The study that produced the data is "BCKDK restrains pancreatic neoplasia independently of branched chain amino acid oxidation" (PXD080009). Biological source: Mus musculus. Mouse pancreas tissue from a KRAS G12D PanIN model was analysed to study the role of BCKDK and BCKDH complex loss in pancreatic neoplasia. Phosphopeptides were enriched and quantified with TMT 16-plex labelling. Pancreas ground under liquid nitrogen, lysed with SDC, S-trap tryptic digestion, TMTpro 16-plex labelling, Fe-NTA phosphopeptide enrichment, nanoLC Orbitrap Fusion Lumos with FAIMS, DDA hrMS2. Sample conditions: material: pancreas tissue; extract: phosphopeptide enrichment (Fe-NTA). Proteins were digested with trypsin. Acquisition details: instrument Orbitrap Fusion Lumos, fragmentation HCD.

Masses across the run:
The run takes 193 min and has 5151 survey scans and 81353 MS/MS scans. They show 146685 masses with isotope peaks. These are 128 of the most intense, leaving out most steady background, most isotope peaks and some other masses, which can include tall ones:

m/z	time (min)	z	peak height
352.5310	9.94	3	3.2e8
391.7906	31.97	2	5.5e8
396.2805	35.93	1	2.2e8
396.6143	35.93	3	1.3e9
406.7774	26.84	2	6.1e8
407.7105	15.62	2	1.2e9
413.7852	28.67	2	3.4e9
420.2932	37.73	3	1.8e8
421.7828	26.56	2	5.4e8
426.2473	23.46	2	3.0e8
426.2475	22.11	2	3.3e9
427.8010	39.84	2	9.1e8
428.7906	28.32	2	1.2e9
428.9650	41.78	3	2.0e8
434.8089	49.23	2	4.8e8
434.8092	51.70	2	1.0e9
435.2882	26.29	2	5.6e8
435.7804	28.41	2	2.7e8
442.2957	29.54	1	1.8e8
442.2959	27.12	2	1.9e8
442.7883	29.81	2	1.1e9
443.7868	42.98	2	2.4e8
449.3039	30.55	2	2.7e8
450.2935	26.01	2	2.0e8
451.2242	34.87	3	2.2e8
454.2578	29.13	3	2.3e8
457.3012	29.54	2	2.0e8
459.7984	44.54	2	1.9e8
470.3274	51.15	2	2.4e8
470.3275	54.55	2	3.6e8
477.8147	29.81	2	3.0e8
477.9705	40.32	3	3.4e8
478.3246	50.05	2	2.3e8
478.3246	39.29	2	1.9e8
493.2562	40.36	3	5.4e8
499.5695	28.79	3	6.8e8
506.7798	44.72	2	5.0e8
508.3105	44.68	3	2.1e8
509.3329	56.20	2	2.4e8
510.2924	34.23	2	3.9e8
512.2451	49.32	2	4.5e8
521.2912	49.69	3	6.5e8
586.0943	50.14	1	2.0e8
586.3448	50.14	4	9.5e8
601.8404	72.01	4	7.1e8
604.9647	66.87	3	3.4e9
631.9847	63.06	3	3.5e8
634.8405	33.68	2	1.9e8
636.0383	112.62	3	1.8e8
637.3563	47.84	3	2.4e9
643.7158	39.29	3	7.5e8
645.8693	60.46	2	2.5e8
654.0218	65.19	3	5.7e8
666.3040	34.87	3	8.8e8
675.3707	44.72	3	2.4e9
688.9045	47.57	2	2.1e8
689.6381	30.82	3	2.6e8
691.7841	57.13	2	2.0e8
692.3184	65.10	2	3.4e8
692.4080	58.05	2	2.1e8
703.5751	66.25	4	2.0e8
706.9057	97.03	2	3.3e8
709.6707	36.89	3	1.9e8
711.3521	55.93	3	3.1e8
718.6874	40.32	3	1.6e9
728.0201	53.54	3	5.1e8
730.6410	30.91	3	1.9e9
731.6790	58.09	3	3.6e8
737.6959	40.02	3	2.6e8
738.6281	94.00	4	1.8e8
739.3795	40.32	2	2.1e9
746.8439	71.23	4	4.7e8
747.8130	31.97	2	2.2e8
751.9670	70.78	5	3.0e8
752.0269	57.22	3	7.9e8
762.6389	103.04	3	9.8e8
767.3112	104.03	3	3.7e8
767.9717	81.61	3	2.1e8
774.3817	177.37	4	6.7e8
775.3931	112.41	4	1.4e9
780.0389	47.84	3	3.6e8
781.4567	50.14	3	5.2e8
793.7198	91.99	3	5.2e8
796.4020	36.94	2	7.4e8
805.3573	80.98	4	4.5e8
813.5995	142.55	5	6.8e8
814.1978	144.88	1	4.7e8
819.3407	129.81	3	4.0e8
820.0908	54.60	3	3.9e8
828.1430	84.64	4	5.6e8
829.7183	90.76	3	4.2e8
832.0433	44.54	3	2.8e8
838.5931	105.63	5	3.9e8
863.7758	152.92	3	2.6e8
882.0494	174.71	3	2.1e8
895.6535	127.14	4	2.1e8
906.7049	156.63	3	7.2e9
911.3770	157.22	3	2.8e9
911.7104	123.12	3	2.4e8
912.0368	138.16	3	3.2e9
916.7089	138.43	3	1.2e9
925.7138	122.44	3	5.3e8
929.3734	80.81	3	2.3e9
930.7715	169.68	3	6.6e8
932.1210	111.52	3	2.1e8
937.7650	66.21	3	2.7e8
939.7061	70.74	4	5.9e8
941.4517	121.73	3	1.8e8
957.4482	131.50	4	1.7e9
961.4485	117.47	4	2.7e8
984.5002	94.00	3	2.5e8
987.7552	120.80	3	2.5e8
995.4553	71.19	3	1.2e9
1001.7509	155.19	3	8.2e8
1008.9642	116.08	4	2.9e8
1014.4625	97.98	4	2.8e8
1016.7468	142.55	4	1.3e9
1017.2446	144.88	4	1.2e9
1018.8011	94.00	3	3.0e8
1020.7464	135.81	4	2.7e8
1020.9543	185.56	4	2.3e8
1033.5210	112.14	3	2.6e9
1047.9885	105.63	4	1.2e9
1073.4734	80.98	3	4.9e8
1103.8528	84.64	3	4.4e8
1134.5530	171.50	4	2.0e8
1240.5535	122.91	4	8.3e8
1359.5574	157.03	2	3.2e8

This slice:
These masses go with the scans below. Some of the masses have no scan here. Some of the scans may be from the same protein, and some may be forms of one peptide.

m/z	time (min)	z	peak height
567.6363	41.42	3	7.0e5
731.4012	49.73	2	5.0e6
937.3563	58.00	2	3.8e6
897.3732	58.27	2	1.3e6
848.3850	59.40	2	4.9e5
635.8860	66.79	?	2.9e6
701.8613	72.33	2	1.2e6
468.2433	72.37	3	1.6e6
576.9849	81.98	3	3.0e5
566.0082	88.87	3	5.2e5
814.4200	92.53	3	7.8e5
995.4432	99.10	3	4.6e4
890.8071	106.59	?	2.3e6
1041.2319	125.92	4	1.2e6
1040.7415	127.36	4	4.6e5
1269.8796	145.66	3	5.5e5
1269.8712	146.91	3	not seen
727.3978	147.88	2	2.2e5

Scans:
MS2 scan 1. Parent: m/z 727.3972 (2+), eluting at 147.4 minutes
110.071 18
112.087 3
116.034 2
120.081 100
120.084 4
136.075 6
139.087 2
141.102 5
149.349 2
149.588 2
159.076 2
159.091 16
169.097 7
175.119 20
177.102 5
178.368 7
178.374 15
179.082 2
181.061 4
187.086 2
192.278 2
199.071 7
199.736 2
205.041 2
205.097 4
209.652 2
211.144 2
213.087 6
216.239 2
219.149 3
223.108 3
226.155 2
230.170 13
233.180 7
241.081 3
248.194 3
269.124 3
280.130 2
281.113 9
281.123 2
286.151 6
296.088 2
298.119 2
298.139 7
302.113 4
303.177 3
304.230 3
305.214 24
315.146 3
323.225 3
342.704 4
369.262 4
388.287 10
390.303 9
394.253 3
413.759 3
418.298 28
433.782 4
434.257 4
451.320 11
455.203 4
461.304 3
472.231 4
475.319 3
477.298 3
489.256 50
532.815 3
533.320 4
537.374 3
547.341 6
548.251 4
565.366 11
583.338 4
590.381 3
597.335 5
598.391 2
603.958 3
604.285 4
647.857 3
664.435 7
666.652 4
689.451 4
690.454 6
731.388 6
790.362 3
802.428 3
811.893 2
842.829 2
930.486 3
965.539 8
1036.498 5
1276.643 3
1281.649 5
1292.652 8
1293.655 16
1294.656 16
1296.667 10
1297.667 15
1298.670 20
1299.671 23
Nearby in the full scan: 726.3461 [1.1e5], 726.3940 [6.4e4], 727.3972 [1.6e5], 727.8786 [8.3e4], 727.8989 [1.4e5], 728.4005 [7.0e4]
Proposed peptide: [TMTpro]-IFVWDWQR
ID confidence: 0.99
Competing matches: n/a
Protein: Methanethiol oxidase (Selenbp1, P17563) (or a close relative)
Peak assignments: 112.087 = imm(R-NH3), 120.081 = imm(F), 159.091 = imm(W), 175.119 = y_1, 286.151 = y_2-NH3, 303.177 = y_2, 305.214 = intact tag, 390.303 = a_1, 418.298 = b_1, 472.231 = y_3-NH3, 489.256 = y_3, 537.374 = a_2, 548.251 = int FVWD, 565.366 = b_2, 604.285 = y_4, 664.435 = b_3, 790.362 = y_5, 965.539 = b_5, 1036.498 = y_7

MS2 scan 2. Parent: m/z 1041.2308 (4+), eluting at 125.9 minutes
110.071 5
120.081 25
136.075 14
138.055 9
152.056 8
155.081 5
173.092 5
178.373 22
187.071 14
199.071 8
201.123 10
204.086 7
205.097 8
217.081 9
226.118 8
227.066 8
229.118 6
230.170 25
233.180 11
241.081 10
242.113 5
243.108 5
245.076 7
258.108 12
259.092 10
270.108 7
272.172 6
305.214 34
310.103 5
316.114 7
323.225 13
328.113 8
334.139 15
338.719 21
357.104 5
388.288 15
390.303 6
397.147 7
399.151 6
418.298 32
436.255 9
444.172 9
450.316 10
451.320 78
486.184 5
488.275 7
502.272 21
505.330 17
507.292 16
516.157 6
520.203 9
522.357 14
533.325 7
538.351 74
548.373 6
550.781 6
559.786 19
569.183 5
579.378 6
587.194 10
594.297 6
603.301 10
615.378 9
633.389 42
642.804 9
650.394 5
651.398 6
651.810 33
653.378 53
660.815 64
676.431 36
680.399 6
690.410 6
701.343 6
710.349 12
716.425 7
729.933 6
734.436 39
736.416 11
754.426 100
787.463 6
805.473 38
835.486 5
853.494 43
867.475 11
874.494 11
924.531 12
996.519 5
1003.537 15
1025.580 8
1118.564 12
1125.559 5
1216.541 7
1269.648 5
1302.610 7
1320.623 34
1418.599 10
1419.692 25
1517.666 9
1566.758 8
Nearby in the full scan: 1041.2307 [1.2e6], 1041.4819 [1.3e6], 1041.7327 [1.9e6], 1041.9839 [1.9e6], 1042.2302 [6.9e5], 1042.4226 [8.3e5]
Proposed peptide: [TMTpro]-LSQTAS[Phospho]EDSDVFGEADAIQNNGTSAEDTAVTDSK[TMTpro]
ID confidence: 0.99
Competing matches: n/a
Protein: Myelin basic protein (Mbp, P04370)
Peak assignments: 120.081 = imm(F), 155.081 = int TA-H2O, 173.092 = int TA, 187.071 = int GE, 199.071 = int DT-H2O, 201.123 = int VT, 205.097 = int FG, 217.081 = int DT, 227.066 = int ED-H2O, 243.108 = int QN, 245.076 = int ED, 258.108 = int GEA, 305.214 = intact tag, 316.114 = int EAD, 334.139 = int FGE, 390.303 = a_1, 418.298 = b_1, 451.320 = y_1, 505.330 = b_2, 538.351 = y_2, 615.378 = b_3-H2O, 633.389 = b_3, 653.378 = y_3, 716.425 = b_4-H2O, 734.436 = b_4, 736.416 = y_4-H2O, 754.426 = y_4, 787.463 = b_5-H2O, 805.473 = b_5, 835.486 = y_5-H2O, 853.494 = y_5, 874.494 = b_6-H3PO4, 924.531 = y_6, 1003.537 = b_7-H3PO4, 1025.580 = y_7, 1118.564 = b_8-H3PO4, 1216.541 = b_8, 1269.648 = y_9, 1320.623 = b_10-H3PO4, 1418.599 = b_10, 1419.692 = b_11-H3PO4, 1517.666 = b_11, 1566.758 = b_12-H3PO4

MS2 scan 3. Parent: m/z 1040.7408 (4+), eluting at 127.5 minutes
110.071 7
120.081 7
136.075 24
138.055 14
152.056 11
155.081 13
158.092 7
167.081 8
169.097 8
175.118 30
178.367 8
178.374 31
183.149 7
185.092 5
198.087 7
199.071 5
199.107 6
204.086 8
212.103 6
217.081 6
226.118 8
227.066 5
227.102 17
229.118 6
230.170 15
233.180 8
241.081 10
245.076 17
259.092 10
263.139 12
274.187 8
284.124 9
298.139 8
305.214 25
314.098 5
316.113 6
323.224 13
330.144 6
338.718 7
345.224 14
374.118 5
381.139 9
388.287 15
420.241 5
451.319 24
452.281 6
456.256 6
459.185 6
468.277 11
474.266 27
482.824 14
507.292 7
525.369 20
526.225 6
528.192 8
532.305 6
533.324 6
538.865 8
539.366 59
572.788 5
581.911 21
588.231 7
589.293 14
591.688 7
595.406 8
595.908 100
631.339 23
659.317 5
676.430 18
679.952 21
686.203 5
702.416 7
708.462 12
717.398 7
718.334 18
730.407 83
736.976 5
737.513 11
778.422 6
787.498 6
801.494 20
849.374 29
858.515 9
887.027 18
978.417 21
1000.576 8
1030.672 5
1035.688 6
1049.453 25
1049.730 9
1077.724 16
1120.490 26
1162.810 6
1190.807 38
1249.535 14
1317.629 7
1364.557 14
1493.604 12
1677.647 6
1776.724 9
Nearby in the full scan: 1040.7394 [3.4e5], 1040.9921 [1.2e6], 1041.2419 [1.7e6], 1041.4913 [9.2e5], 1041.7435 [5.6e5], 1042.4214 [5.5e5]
Proposed peptide: [TMTpro]-K[TMTpro]LGGLLPAGGENGPEATDVS[Phospho]DEDEAAEMEDEAVR
ID confidence: 0.95
Competing matches: n/a
Protein: 1-phosphatidylinositol 4,5-bisphosphate phosphodiesterase delta-1 (Plcd1, Q8R3B1)
Peak assignments: 155.081 = int GP, 158.092 = y_1-NH3, 169.097 = int PA, 175.118 = y_1, 199.071 = int TD-H2O, 199.107 = int PE-CO, 217.081 = int TD, 226.118 = int PAG, 227.066 = int DE-H2O, 227.102 = int PE, 245.076 = int DE, 274.187 = y_2, 284.124 = int GPE, 298.139 = int PEA, 305.214 = intact tag, 316.113 = int DEA, 345.224 = y_3, 374.118 = int EDE, 456.256 = y_4-H2O, 474.266 = y_4, 482.824 = b_4^2, 526.225 = int PAGGEN, 539.366 = b_5^2, 589.293 = y_5, 595.908 = b_6^2, 679.952 = b_8^2, 708.462 = b_9^2, 718.334 = y_6, 736.976 = b_10^2, 737.513 = b_1, 801.494 = b_11^2, 849.374 = y_7, 858.515 = b_12^2, 887.027 = b_13^2, 978.417 = y_8, 1049.453 = y_9, 1049.730 = a_5, 1077.724 = b_5, 1120.490 = y_10, 1162.810 = a_6, 1190.807 = b_6, 1249.535 = y_11, 1364.557 = y_12, 1493.604 = y_13, 1677.647 = y_15-H3PO4, 1776.724 = y_16-H3PO4

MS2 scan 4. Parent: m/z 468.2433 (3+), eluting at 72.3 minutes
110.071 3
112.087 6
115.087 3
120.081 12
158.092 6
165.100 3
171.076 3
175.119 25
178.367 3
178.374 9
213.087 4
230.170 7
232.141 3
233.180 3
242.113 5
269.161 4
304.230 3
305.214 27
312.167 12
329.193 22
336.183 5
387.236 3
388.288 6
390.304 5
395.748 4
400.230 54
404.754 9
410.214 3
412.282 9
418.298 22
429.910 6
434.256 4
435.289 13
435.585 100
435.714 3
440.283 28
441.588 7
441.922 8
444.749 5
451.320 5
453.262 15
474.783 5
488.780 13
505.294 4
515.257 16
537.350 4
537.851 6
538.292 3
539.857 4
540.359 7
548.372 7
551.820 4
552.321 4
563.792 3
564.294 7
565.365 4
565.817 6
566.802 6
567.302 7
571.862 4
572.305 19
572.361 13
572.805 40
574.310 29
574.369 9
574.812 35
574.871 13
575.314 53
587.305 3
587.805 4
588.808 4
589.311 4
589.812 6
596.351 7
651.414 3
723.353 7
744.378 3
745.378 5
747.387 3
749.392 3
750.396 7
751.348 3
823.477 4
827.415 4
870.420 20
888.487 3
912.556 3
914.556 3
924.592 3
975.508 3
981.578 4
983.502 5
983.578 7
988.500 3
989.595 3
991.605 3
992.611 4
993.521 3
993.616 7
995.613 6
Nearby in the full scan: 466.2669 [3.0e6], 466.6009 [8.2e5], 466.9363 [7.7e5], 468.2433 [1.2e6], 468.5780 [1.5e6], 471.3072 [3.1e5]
Proposed peptide: [TMTpro]-LFS[Phospho]RDAPGR
ID confidence: 0.99
Competing matches: n/a
Protein: Myelin basic protein (Mbp, P04370)
Peak assignments: 112.087 = imm(R-NH3), 120.081 = imm(F), 158.092 = y_1-NH3, 165.100 = y_3^2, 175.119 = y_1, 232.141 = y_2, 305.214 = intact tag, 312.167 = y_3-NH3, 329.193 = y_3, 336.183 = y_6^2, 390.304 = a_1, 395.748 = b_4-H3PO4^2, 400.230 = y_4, 418.298 = b_1, 435.585 = precursor-H3PO4^3, 453.262 = b_5-H3PO4^2, 488.780 = b_6-H3PO4^2, 515.257 = y_5, 565.365 = b_2, 565.817 = b_8-H3PO4^2

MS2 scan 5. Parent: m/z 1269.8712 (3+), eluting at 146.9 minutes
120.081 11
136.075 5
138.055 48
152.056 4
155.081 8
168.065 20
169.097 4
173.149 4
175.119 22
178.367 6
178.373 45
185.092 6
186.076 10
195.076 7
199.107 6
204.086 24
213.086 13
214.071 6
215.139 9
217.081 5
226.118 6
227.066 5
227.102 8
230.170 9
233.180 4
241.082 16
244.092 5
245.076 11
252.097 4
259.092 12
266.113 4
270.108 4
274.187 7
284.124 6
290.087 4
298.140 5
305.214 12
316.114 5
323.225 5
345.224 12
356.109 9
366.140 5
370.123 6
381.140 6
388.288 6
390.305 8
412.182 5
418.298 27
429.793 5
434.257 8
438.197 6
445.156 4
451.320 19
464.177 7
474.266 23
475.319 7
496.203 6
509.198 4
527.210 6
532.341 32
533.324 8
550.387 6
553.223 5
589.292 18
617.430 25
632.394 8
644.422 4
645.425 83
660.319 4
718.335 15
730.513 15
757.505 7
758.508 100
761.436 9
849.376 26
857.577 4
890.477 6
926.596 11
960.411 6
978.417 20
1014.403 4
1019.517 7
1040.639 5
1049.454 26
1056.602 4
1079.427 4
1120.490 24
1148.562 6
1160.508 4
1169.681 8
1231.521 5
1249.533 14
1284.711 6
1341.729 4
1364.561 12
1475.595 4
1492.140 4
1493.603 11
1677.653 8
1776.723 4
Compared with scan 3, the neutral mass is about 352.34 Da lighter. The peaks in common include that scan's y_6, y_7, y_8, y_9, y_10, y_11, y_12 and y_13.
Proposed peptide: [TMTpro]-LGGLLPAGGENGPEAT[Phospho]DVS[Phospho]DEDEAAEMEDEAVR
ID confidence: 0.99
Competing matches: n/a
Protein: 1-phosphatidylinositol 4,5-bisphosphate phosphodiesterase delta-1 (Plcd1, Q8R3B1)
Peak assignments: 155.081 = int GP, 169.097 = int PA, 175.119 = y_1, 199.107 = int PE-CO, 217.081 = int DE-CO, 226.118 = int PAG, 227.066 = int DE-H2O, 227.102 = int PE, 244.092 = int EN, 245.076 = int DE, 266.113 = int GPE-H2O, 274.187 = y_2, 284.124 = int GPE, 298.140 = int PEA, 305.214 = intact tag, 316.114 = int DEA, 345.224 = y_3, 390.305 = a_1, 412.182 = int PAGGE, 418.298 = b_1, 445.156 = int EDEA, 474.266 = y_4, 475.319 = b_2, 532.341 = b_3, 589.292 = y_5, 617.430 = a_4, 645.425 = b_4, 718.335 = y_6, 730.513 = a_5, 758.508 = b_5, 849.376 = y_7, 926.596 = b_7, 960.411 = y_8-H2O, 978.417 = y_8, 1040.639 = b_9, 1049.454 = y_9, 1120.490 = y_10, 1169.681 = b_10, 1231.521 = y_11-H2O, 1249.533 = y_11, 1364.561 = y_12, 1475.595 = y_13-H2O, 1493.603 = y_13, 1677.653 = y_15-H3PO4, 1776.723 = y_16-H3PO4

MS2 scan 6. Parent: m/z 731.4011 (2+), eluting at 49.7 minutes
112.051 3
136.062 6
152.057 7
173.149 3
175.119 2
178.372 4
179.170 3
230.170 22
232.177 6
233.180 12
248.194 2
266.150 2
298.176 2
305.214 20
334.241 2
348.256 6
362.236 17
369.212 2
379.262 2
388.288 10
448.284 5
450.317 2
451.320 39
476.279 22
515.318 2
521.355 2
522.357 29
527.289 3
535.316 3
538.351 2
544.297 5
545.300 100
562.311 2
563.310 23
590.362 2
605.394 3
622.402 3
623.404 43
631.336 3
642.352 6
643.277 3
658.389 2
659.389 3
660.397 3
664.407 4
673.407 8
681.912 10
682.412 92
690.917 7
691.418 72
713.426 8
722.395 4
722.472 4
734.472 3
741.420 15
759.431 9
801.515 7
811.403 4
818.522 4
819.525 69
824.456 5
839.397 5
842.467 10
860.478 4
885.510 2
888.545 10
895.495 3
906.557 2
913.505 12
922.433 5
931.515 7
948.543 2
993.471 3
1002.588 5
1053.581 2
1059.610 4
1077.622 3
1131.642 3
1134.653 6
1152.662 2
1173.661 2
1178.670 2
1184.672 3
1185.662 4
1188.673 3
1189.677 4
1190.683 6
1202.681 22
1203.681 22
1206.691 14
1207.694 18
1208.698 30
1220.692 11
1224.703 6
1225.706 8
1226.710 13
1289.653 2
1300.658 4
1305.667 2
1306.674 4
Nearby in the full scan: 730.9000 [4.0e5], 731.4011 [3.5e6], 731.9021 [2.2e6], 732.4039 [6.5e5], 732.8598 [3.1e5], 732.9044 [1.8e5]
Proposed peptide: [TMTpro]-GNS[Phospho]PVTAK[TMTpro]
ID confidence: 0.99
Competing matches: n/a
Protein: p21-activated protein kinase-interacting protein 1 (Pak1ip1, Q9DCE5)
Peak assignments: 298.176 = int PVT, 305.214 = intact tag, 334.241 = a_1, 362.236 = b_1, 369.212 = int PVTA, 448.284 = a_2, 451.320 = y_1, 476.279 = b_2, 522.357 = y_2, 545.300 = b_3-H3PO4, 605.394 = y_3-H2O, 623.404 = y_3, 642.352 = b_4-H3PO4, 643.277 = b_3, 682.412 = precursor-H3PO4^2, 722.395 = precursor-H2O^2, 722.472 = y_4, 741.420 = b_5-H3PO4, 801.515 = y_5-H2O, 811.403 = a_5, 819.525 = y_5, 839.397 = b_5, 842.467 = b_6-H3PO4, 888.545 = y_6-H3PO4, 913.505 = b_7-H3PO4, 922.433 = b_6-H2O, 993.471 = b_7-H2O, 1002.588 = y_7-H3PO4

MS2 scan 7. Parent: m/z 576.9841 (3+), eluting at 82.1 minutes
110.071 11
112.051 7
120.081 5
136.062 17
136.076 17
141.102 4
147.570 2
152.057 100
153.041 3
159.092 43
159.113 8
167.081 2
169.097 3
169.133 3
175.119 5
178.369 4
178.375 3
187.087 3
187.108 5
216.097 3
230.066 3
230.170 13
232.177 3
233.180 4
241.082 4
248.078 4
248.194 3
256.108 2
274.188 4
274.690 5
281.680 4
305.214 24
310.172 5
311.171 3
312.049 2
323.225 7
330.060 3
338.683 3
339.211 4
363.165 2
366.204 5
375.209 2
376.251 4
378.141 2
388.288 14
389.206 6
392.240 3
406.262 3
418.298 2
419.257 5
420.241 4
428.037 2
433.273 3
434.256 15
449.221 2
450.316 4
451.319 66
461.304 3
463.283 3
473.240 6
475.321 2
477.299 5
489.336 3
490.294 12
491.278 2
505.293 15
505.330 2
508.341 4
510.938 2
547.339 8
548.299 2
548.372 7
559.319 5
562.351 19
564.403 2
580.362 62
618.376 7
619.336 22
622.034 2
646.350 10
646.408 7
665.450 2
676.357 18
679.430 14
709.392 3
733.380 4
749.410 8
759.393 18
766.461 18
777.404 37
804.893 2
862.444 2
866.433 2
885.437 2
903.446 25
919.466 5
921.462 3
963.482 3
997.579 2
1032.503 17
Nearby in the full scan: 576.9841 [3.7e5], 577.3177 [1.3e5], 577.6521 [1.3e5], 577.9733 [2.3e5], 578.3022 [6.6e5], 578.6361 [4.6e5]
Proposed peptide: [TMTpro]-NAEGTWSVEK[TMTpro]
ID confidence: 0.99
Competing matches: n/a
Protein: Methanethiol oxidase (Selenbp1, P17563)
Peak assignments: 159.092 = imm(W), 159.113 = int SV-CO, 169.097 = int SV-H2O, 187.108 = int SV, 281.680 = y_2-H2O^2, 305.214 = intact tag, 419.257 = b_1, 451.319 = y_1, 490.294 = b_2, 562.351 = y_2-H2O, 580.362 = y_2, 619.336 = b_3, 676.357 = b_4, 679.430 = y_3, 749.410 = a_5, 759.393 = b_5-H2O, 766.461 = y_4, 777.404 = b_5, 963.482 = b_6, 1032.503 = b_7-H2O

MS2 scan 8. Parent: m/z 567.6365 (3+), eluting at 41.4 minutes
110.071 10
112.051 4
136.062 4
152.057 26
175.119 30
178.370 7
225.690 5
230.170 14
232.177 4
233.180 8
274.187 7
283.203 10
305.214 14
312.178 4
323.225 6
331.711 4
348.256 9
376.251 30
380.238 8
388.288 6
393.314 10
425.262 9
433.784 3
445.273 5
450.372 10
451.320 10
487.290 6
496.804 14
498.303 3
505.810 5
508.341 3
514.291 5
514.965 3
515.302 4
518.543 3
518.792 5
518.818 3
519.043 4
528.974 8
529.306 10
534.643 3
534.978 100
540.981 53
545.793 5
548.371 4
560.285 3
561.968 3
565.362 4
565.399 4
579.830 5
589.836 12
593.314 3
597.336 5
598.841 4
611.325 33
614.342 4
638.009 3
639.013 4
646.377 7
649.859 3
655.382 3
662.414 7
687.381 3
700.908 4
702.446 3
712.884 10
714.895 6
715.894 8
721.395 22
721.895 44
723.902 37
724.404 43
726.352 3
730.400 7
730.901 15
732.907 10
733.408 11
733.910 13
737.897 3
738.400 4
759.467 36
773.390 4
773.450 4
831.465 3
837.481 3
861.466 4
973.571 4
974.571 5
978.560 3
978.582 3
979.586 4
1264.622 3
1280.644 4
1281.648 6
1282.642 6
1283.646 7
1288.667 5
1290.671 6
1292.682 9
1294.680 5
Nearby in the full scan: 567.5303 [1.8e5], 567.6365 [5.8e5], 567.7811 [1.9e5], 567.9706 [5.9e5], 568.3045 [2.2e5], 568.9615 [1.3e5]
Proposed peptide: [TMTpro]-AS[Phospho]K[TMTpro]DGEIHR
ID confidence: 0.99
Competing matches: n/a
Protein: Myelin basic protein (Mbp, P04370)
Peak assignments: 110.071 = imm(H), 175.119 = y_1, 305.214 = intact tag, 312.178 = y_2, 348.256 = a_1, 376.251 = b_1, 425.262 = y_3, 445.273 = b_2-H3PO4, 496.804 = b_4-H3PO4^2, 534.978 = precursor-H3PO4^3, 545.793 = b_4^2, 579.830 = y_7^2, 589.836 = b_6-H3PO4^2, 593.314 = y_5-H2O, 611.325 = y_5, 614.342 = y_8-H3PO4^2, 646.377 = b_7-H3PO4^2, 726.352 = y_6

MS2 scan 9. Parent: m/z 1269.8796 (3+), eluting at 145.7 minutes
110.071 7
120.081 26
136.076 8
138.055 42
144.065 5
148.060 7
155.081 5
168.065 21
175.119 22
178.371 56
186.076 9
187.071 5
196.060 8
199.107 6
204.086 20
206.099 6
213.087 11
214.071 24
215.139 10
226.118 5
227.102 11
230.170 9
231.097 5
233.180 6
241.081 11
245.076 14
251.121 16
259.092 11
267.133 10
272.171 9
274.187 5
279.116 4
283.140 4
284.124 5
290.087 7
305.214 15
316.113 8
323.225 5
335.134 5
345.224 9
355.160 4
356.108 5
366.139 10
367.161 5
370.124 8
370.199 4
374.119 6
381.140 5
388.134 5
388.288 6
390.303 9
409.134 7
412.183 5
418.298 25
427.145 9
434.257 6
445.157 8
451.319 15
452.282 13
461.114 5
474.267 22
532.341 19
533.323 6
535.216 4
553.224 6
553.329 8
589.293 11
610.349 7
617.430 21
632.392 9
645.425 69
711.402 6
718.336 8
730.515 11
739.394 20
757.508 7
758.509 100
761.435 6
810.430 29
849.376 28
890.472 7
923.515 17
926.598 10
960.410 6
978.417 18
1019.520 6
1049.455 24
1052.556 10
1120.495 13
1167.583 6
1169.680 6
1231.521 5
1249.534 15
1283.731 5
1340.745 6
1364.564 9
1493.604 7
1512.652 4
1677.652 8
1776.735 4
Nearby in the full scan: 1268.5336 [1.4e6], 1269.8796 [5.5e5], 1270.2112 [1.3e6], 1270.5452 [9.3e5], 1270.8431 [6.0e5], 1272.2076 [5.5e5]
Same precursor as scan 5. The peaks in common include scan 5's y_6, y_7, y_8, y_9, y_10, y_11, y_12 and y_13.
Proposed peptide: [TMTpro]-LGGLLPAGGENGPEAT[Phospho]DVS[Phospho]DEDEAAEMEDEAVR
ID confidence: 0.99
Competing matches: n/a
Protein: 1-phosphatidylinositol 4,5-bisphosphate phosphodiesterase delta-1 (Plcd1, Q8R3B1)
Peak assignments: 175.119 = y_1, 226.118 = int PAG, 274.187 = y_2, 283.140 = int PAGG, 284.124 = int GPE, 305.214 = intact tag, 316.113 = int DEA, 345.224 = y_3, 355.160 = int GPEA, 356.108 = int EDE-H2O, 374.119 = int EDE, 390.303 = a_1, 412.183 = int PAGGE, 418.298 = b_1, 445.157 = int EDEA, 474.267 = y_4, 532.341 = b_3, 589.293 = y_5, 617.430 = a_4, 645.425 = b_4, 718.336 = y_6, 730.515 = a_5, 758.509 = b_5, 849.376 = y_7, 926.598 = b_7, 960.410 = y_8-H2O, 978.417 = y_8, 1049.455 = y_9, 1120.495 = y_10, 1169.680 = b_10, 1231.521 = y_11-H2O, 1249.534 = y_11, 1283.731 = b_11, 1340.745 = b_12, 1364.564 = y_12, 1493.604 = y_13, 1677.652 = y_15-H3PO4, 1776.735 = y_16-H3PO4

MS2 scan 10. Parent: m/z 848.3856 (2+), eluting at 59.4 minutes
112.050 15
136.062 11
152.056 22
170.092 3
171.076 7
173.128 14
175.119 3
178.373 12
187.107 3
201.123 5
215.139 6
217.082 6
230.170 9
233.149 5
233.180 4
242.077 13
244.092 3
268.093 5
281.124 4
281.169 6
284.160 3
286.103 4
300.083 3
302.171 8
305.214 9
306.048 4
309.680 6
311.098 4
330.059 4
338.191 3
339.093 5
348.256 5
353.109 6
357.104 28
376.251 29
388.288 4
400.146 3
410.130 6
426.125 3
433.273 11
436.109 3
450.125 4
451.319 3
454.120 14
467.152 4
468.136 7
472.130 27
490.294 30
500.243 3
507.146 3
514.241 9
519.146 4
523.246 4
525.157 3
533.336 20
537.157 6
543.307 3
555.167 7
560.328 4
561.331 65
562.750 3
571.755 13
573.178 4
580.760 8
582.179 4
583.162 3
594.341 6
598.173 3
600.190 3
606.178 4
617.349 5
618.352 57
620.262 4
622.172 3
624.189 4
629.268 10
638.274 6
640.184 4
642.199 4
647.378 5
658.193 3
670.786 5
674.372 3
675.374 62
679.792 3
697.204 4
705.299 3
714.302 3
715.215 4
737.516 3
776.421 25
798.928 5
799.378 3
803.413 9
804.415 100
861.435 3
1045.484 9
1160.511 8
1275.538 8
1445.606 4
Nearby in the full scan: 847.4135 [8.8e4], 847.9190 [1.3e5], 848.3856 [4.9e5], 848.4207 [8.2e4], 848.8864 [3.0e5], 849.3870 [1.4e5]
Proposed peptide: [TMTpro]-AGGAGGEGS[Dehydrated]DDDTSLT
ID confidence: 0.75
Competing matches: [TMTpro]-AGGAGGEGSD[Dehydrated]DDTSLT - 0.10
Localization is not certain.
Protein: START domain-containing protein 10 (Stard10, Q9JMD3)
Peak assignments, assuming the first: 173.128 = int SL-CO, 201.123 = int SL, 215.139 = y_2-H2O, 217.082 = int DT, 233.149 = y_2, 242.077 = int GS[Dehydrated]D, 244.092 = int GGE, 300.083 = int S[Dehydrated]DD, 302.171 = y_3-H2O, 305.214 = intact tag, 348.256 = a_1, 357.104 = int GS[Dehydrated]DD, 376.251 = b_1, 433.273 = b_2, 490.294 = b_3, 533.336 = a_4, 561.331 = b_4, 618.352 = b_5, 647.378 = a_6, 675.374 = b_6, 776.421 = a_7, 804.415 = b_7, 861.435 = b_8, 1045.484 = b_10, 1160.511 = b_11, 1275.538 = b_12, 1445.606 = b_14-H2O

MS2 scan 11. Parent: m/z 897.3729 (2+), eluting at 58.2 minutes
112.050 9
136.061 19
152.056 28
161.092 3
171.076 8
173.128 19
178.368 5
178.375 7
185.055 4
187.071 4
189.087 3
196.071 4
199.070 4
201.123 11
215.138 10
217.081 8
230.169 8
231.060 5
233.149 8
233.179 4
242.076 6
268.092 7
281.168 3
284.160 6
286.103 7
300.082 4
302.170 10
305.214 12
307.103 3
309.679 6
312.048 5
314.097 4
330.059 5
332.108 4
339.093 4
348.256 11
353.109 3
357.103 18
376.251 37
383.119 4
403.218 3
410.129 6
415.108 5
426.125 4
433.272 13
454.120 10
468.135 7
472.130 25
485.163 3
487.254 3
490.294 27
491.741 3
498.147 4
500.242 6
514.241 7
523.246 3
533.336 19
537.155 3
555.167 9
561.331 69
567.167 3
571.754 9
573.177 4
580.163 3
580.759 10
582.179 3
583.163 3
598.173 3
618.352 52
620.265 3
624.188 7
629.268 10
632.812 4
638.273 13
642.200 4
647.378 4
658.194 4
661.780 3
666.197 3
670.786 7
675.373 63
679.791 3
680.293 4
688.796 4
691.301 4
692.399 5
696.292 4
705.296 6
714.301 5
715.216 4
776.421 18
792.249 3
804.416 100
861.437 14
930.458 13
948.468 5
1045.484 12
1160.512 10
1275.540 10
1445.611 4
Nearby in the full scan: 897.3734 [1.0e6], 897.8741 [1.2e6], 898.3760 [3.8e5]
Proposed peptide: [TMTpro]-AGGAGGEGS[Phospho]DDDTSLT
ID confidence: 0.99
Competing matches: n/a
Protein: START domain-containing protein 10 (Stard10, Q9JMD3)
Peak assignments: 161.092 = int TS-CO, 171.076 = int TS-H2O, 173.128 = int SL-CO, 187.071 = int GE, 189.087 = int TS, 199.070 = int DT-H2O, 201.123 = int SL, 215.138 = y_2-H2O, 217.081 = int DT, 231.060 = int DD, 233.149 = y_2, 302.170 = y_3-H2O, 305.214 = intact tag, 314.097 = int DDT-H2O, 332.108 = int DDT, 348.256 = a_1, 376.251 = b_1, 403.218 = y_4-H2O, 433.272 = b_2, 490.294 = b_3, 533.336 = a_4, 561.331 = b_4, 618.352 = b_5, 647.378 = a_6, 675.373 = b_6, 776.421 = a_7, 804.416 = b_7, 861.437 = b_8, 930.458 = b_9-H3PO4, 1045.484 = b_10-H3PO4, 1160.512 = b_11-H3PO4, 1275.540 = b_12-H3PO4

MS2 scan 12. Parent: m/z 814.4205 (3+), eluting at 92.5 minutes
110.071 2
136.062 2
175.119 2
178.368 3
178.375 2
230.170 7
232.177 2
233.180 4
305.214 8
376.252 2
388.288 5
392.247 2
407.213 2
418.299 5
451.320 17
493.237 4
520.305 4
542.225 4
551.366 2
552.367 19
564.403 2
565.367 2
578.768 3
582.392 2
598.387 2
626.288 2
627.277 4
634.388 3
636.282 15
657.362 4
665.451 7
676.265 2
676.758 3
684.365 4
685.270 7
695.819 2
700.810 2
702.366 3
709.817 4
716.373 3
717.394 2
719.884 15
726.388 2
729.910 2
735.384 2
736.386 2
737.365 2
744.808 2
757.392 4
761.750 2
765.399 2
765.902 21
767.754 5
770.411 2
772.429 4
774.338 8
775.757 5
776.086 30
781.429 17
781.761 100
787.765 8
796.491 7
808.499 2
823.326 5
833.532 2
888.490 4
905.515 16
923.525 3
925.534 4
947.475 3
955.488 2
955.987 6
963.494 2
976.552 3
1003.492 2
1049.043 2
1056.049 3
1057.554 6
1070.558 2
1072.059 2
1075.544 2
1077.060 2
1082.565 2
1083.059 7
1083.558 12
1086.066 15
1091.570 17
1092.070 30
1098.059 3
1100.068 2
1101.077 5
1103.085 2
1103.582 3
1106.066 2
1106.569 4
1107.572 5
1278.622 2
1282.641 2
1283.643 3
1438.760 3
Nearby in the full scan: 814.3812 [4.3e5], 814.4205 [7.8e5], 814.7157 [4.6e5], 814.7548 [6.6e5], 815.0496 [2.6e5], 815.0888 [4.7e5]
Relative to scan 4, the neutral mass is about 1038.53 Da heavier. The peaks in common include scan 4's b_1 and b_2. Moved by the same mass, divided by the ion's charge: scan 4's y_3^2 to 684.365 (y_9^2 here), y_4 to 1438.760 (y_10 here).
Proposed peptide: [TMTpro]-LFS[Phospho]RDAPGREDNTFK[TMTpro]
ID confidence: 0.99
Competing matches: n/a
Protein: Myelin basic protein (Mbp, P04370)
Peak assignments: 305.214 = intact tag, 418.299 = b_1, 451.320 = y_1, 565.367 = b_2, 598.387 = y_2, 634.388 = b_3-H3PO4, 684.365 = y_9^2, 719.884 = y_10^2, 765.902 = b_11-H3PO4^2, 781.761 = precursor-H3PO4^3, 905.515 = b_5-H3PO4, 963.494 = y_14-H3PO4^2, 976.552 = b_6-H3PO4, 1003.492 = b_5, 1057.554 = y_6, 1438.760 = y_10

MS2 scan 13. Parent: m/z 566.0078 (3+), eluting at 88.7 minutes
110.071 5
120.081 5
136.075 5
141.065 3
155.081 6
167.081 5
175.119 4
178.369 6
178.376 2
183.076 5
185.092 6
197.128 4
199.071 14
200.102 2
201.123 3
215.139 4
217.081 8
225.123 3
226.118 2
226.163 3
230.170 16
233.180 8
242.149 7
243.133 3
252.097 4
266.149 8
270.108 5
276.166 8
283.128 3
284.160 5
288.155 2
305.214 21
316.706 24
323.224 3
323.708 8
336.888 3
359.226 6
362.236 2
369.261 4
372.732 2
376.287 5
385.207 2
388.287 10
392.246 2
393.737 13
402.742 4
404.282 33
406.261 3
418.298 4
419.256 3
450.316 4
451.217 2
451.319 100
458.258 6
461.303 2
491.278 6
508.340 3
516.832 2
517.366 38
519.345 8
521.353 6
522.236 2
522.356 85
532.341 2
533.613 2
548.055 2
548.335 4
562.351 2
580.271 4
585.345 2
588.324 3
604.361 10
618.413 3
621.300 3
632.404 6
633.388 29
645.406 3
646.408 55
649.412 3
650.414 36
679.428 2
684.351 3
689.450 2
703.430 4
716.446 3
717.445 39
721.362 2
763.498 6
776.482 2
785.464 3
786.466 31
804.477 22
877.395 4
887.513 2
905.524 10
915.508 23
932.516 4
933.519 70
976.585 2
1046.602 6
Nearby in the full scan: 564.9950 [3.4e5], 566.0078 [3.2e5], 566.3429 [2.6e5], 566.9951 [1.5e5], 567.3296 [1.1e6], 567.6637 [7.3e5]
Proposed peptide: [TMTpro]-VIEASEIQAK[TMTpro]
ID confidence: 0.99
Competing matches: n/a
Protein: Methanethiol oxidase (Selenbp1, P17563) (or a close relative)
Peak assignments: 199.071 = int SE-H2O, 200.102 = int QA, 215.139 = int IE-CO, 217.081 = int SE, 225.123 = int IE-H2O, 226.163 = y_1^2, 242.149 = int IQ, 243.133 = int IE, 305.214 = intact tag, 376.287 = a_1, 404.282 = b_1, 451.319 = y_1, 517.366 = b_2, 522.356 = y_2, 618.413 = a_3, 632.404 = y_3-H2O, 633.388 = y_3-NH3, 646.408 = b_3, 650.414 = y_3, 689.450 = a_4, 717.445 = b_4, 763.498 = y_4, 776.482 = a_5, 786.466 = b_5-H2O, 804.477 = b_5, 905.524 = a_6, 915.508 = b_6-H2O, 933.519 = b_6, 1046.602 = b_7
Probably co-isolated: [TMTpro]-ADIVENQVMDTR/3 at m/z 565.63, with 175.119 = y_1, 276.166 = y_2, 491.278 = b_2, 522.236 = y_4, 604.361 = b_3, 621.300 = y_5, 703.430 = b_4

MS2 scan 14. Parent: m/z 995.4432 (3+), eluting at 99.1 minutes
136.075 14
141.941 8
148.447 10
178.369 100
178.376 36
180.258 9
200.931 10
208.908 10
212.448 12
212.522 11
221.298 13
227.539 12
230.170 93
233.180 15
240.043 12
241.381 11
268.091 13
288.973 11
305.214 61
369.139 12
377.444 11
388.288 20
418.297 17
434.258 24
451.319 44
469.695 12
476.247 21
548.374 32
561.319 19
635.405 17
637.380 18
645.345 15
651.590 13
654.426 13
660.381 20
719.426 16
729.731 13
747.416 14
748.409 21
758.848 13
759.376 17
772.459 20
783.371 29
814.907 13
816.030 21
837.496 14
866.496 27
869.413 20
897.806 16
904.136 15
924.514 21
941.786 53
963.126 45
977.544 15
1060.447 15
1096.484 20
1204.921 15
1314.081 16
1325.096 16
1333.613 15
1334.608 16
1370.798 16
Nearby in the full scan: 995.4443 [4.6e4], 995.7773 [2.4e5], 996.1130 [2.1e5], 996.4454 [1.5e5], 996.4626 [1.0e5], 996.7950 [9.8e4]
Proposed peptide: unidentified

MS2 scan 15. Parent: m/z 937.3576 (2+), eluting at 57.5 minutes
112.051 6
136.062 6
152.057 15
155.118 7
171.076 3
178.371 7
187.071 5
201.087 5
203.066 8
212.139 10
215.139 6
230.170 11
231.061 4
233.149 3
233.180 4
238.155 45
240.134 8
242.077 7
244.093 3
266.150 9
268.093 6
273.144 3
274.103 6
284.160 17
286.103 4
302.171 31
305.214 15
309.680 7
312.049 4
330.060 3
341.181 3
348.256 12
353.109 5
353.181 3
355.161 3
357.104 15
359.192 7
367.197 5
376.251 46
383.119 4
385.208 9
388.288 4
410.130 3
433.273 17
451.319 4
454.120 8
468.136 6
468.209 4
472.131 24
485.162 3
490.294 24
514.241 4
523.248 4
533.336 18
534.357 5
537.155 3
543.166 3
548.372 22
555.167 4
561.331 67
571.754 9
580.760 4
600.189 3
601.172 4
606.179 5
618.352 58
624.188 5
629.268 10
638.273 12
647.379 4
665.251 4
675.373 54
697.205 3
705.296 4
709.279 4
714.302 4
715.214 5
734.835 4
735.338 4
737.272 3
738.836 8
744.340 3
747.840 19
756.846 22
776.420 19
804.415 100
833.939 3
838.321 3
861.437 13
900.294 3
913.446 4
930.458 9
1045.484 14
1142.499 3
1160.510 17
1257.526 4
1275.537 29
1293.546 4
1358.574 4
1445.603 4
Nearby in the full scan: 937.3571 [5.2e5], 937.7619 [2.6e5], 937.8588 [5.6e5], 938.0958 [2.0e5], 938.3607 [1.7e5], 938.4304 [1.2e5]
Relative to scan 11, the neutral mass is about 79.97 Da heavier. Shared peaks include that scan's b_2, b_3, b_4, b_5, b_6, b_7, b_8 and y_2.
Proposed peptide: [TMTpro]-AGGAGGEGS[Phospho]DDDTS[Phospho]LT
ID confidence: 0.80
Competing matches: [TMTpro]-AGGAGGEGS[Phospho]DDDTSLT[Phospho] - 0.10; [TMTpro]-AGGAGGEGS[Phospho]DDDT[Phospho]SLT - 0.10
Localization is not certain.
Protein: START domain-containing protein 10 (Stard10, Q9JMD3)
Peak assignments, assuming the first: 187.071 = int GE, 203.066 = int DD-CO, 215.139 = y_2-H2O, 231.061 = int DD, 233.149 = y_2, 244.093 = int GGE, 302.171 = y_3-H3PO4, 305.214 = intact tag, 348.256 = a_1, 376.251 = b_1, 433.273 = b_2, 490.294 = b_3, 533.336 = a_4, 561.331 = b_4, 618.352 = b_5, 647.379 = a_6, 675.373 = b_6, 776.420 = a_7, 804.415 = b_7, 861.437 = b_8, 930.458 = b_9-H3PO4, 1045.484 = b_10-H3PO4, 1160.510 = b_11-H3PO4, 1275.537 = b_12-H3PO4

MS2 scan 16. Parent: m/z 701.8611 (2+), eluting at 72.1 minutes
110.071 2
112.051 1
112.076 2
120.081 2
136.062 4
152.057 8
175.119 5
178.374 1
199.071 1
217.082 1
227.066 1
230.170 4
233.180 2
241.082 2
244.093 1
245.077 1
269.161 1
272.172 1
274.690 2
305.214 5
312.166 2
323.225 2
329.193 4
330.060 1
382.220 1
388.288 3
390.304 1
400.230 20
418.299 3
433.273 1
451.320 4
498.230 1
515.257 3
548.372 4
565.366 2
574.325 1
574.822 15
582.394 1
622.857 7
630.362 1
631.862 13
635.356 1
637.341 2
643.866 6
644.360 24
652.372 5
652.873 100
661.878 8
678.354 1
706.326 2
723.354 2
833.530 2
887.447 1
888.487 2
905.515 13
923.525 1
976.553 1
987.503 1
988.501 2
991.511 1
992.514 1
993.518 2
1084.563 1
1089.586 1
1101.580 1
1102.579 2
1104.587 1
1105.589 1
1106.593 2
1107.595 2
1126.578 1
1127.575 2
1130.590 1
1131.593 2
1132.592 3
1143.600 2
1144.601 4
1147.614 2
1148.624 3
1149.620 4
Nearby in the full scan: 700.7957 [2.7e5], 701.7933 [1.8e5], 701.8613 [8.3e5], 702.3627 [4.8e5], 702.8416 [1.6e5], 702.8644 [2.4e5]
The same neutral mass as scan 4, at another charge and at about the same time. Shared peaks include scan 4's b_1, b_2, y_1, y_3, y_4 and y_5.
Proposed peptide: [TMTpro]-LFS[Phospho]RDAPGR
ID confidence: 0.99
Competing matches: n/a
Protein: Myelin basic protein (Mbp, P04370)
Peak assignments: 120.081 = imm(F), 175.119 = y_1, 305.214 = intact tag, 312.166 = y_3-NH3, 329.193 = y_3, 382.220 = y_4-H2O, 390.304 = a_1, 400.230 = y_4, 418.299 = b_1, 498.230 = y_5-NH3, 515.257 = y_5, 565.366 = b_2, 652.873 = precursor-H3PO4^2, 887.447 = y_8-H3PO4, 905.515 = b_5-H3PO4, 976.553 = b_6-H3PO4

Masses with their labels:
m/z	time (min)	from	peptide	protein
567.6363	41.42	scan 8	[TMTpro]-AS[Phospho]K[TMTpro]DGEIHR	Mbp
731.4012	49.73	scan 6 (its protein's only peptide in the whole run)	[TMTpro]-GNS[Phospho]PVTAK[TMTpro]	Pak1ip1 (rests on one peptide)
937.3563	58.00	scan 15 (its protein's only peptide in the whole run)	[TMTpro]-AGGAGGEGS[Phospho]DDDTS[Phospho]LT (site uncertain)	Stard10 (rests on one peptide)
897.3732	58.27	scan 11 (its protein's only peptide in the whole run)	[TMTpro]-AGGAGGEGS[Phospho]DDDTSLT	Stard10 (rests on one peptide)
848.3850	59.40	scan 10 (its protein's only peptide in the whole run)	[TMTpro]-AGGAGGEGS[Dehydrated]DDDTSLT (site uncertain)	Stard10 (rests on one peptide)
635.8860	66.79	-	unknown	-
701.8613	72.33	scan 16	[TMTpro]-LFS[Phospho]RDAPGR	Mbp
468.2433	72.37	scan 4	[TMTpro]-LFS[Phospho]RDAPGR	Mbp
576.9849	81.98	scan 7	[TMTpro]-NAEGTWSVEK[TMTpro]	Selenbp1
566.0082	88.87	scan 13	[TMTpro]-VIEASEIQAK[TMTpro]	Selenbp1 (or a close relative)
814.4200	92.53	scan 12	[TMTpro]-LFS[Phospho]RDAPGREDNTFK[TMTpro]	Mbp
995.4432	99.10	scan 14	unknown	-
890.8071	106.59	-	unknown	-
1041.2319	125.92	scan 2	[TMTpro]-LSQTAS[Phospho]EDSDVFGEADAIQNNGTSAEDTAVTDSK[TMTpro]	Mbp
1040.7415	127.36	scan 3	[TMTpro]-K[TMTpro]LGGLLPAGGENGPEATDVS[Phospho]DEDEAAEMEDEAVR	Plcd1
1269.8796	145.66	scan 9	[TMTpro]-LGGLLPAGGENGPEAT[Phospho]DVS[Phospho]DEDEAAEMEDEAVR	Plcd1
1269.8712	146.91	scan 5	[TMTpro]-LGGLLPAGGENGPEAT[Phospho]DVS[Phospho]DEDEAAEMEDEAVR	Plcd1
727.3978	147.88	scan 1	[TMTpro]-IFVWDWQR	Selenbp1 (or a close relative)

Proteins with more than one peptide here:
- Scans 1, 7 and 13: 3 peptides of Methanethiol oxidase (Selenbp1, P17563). These scans cover residues 121-130, 228-235 and 280-289 of its 472 residues. 2 of the peptides could also come from a close relative.
- Scans 2, 4, 8, 12 and 16: 4 peptides of Myelin basic protein (Mbp, P04370). These scans cover residues 15-23, 35-68 and 94-108 of its 250 residues.
- Scans 3, 5 and 9: 2 peptides of 1-phosphatidylinositol 4,5-bisphosphate phosphodiesterase delta-1 (Plcd1, Q8R3B1). These scans cover residues 441-474 of its 756 residues.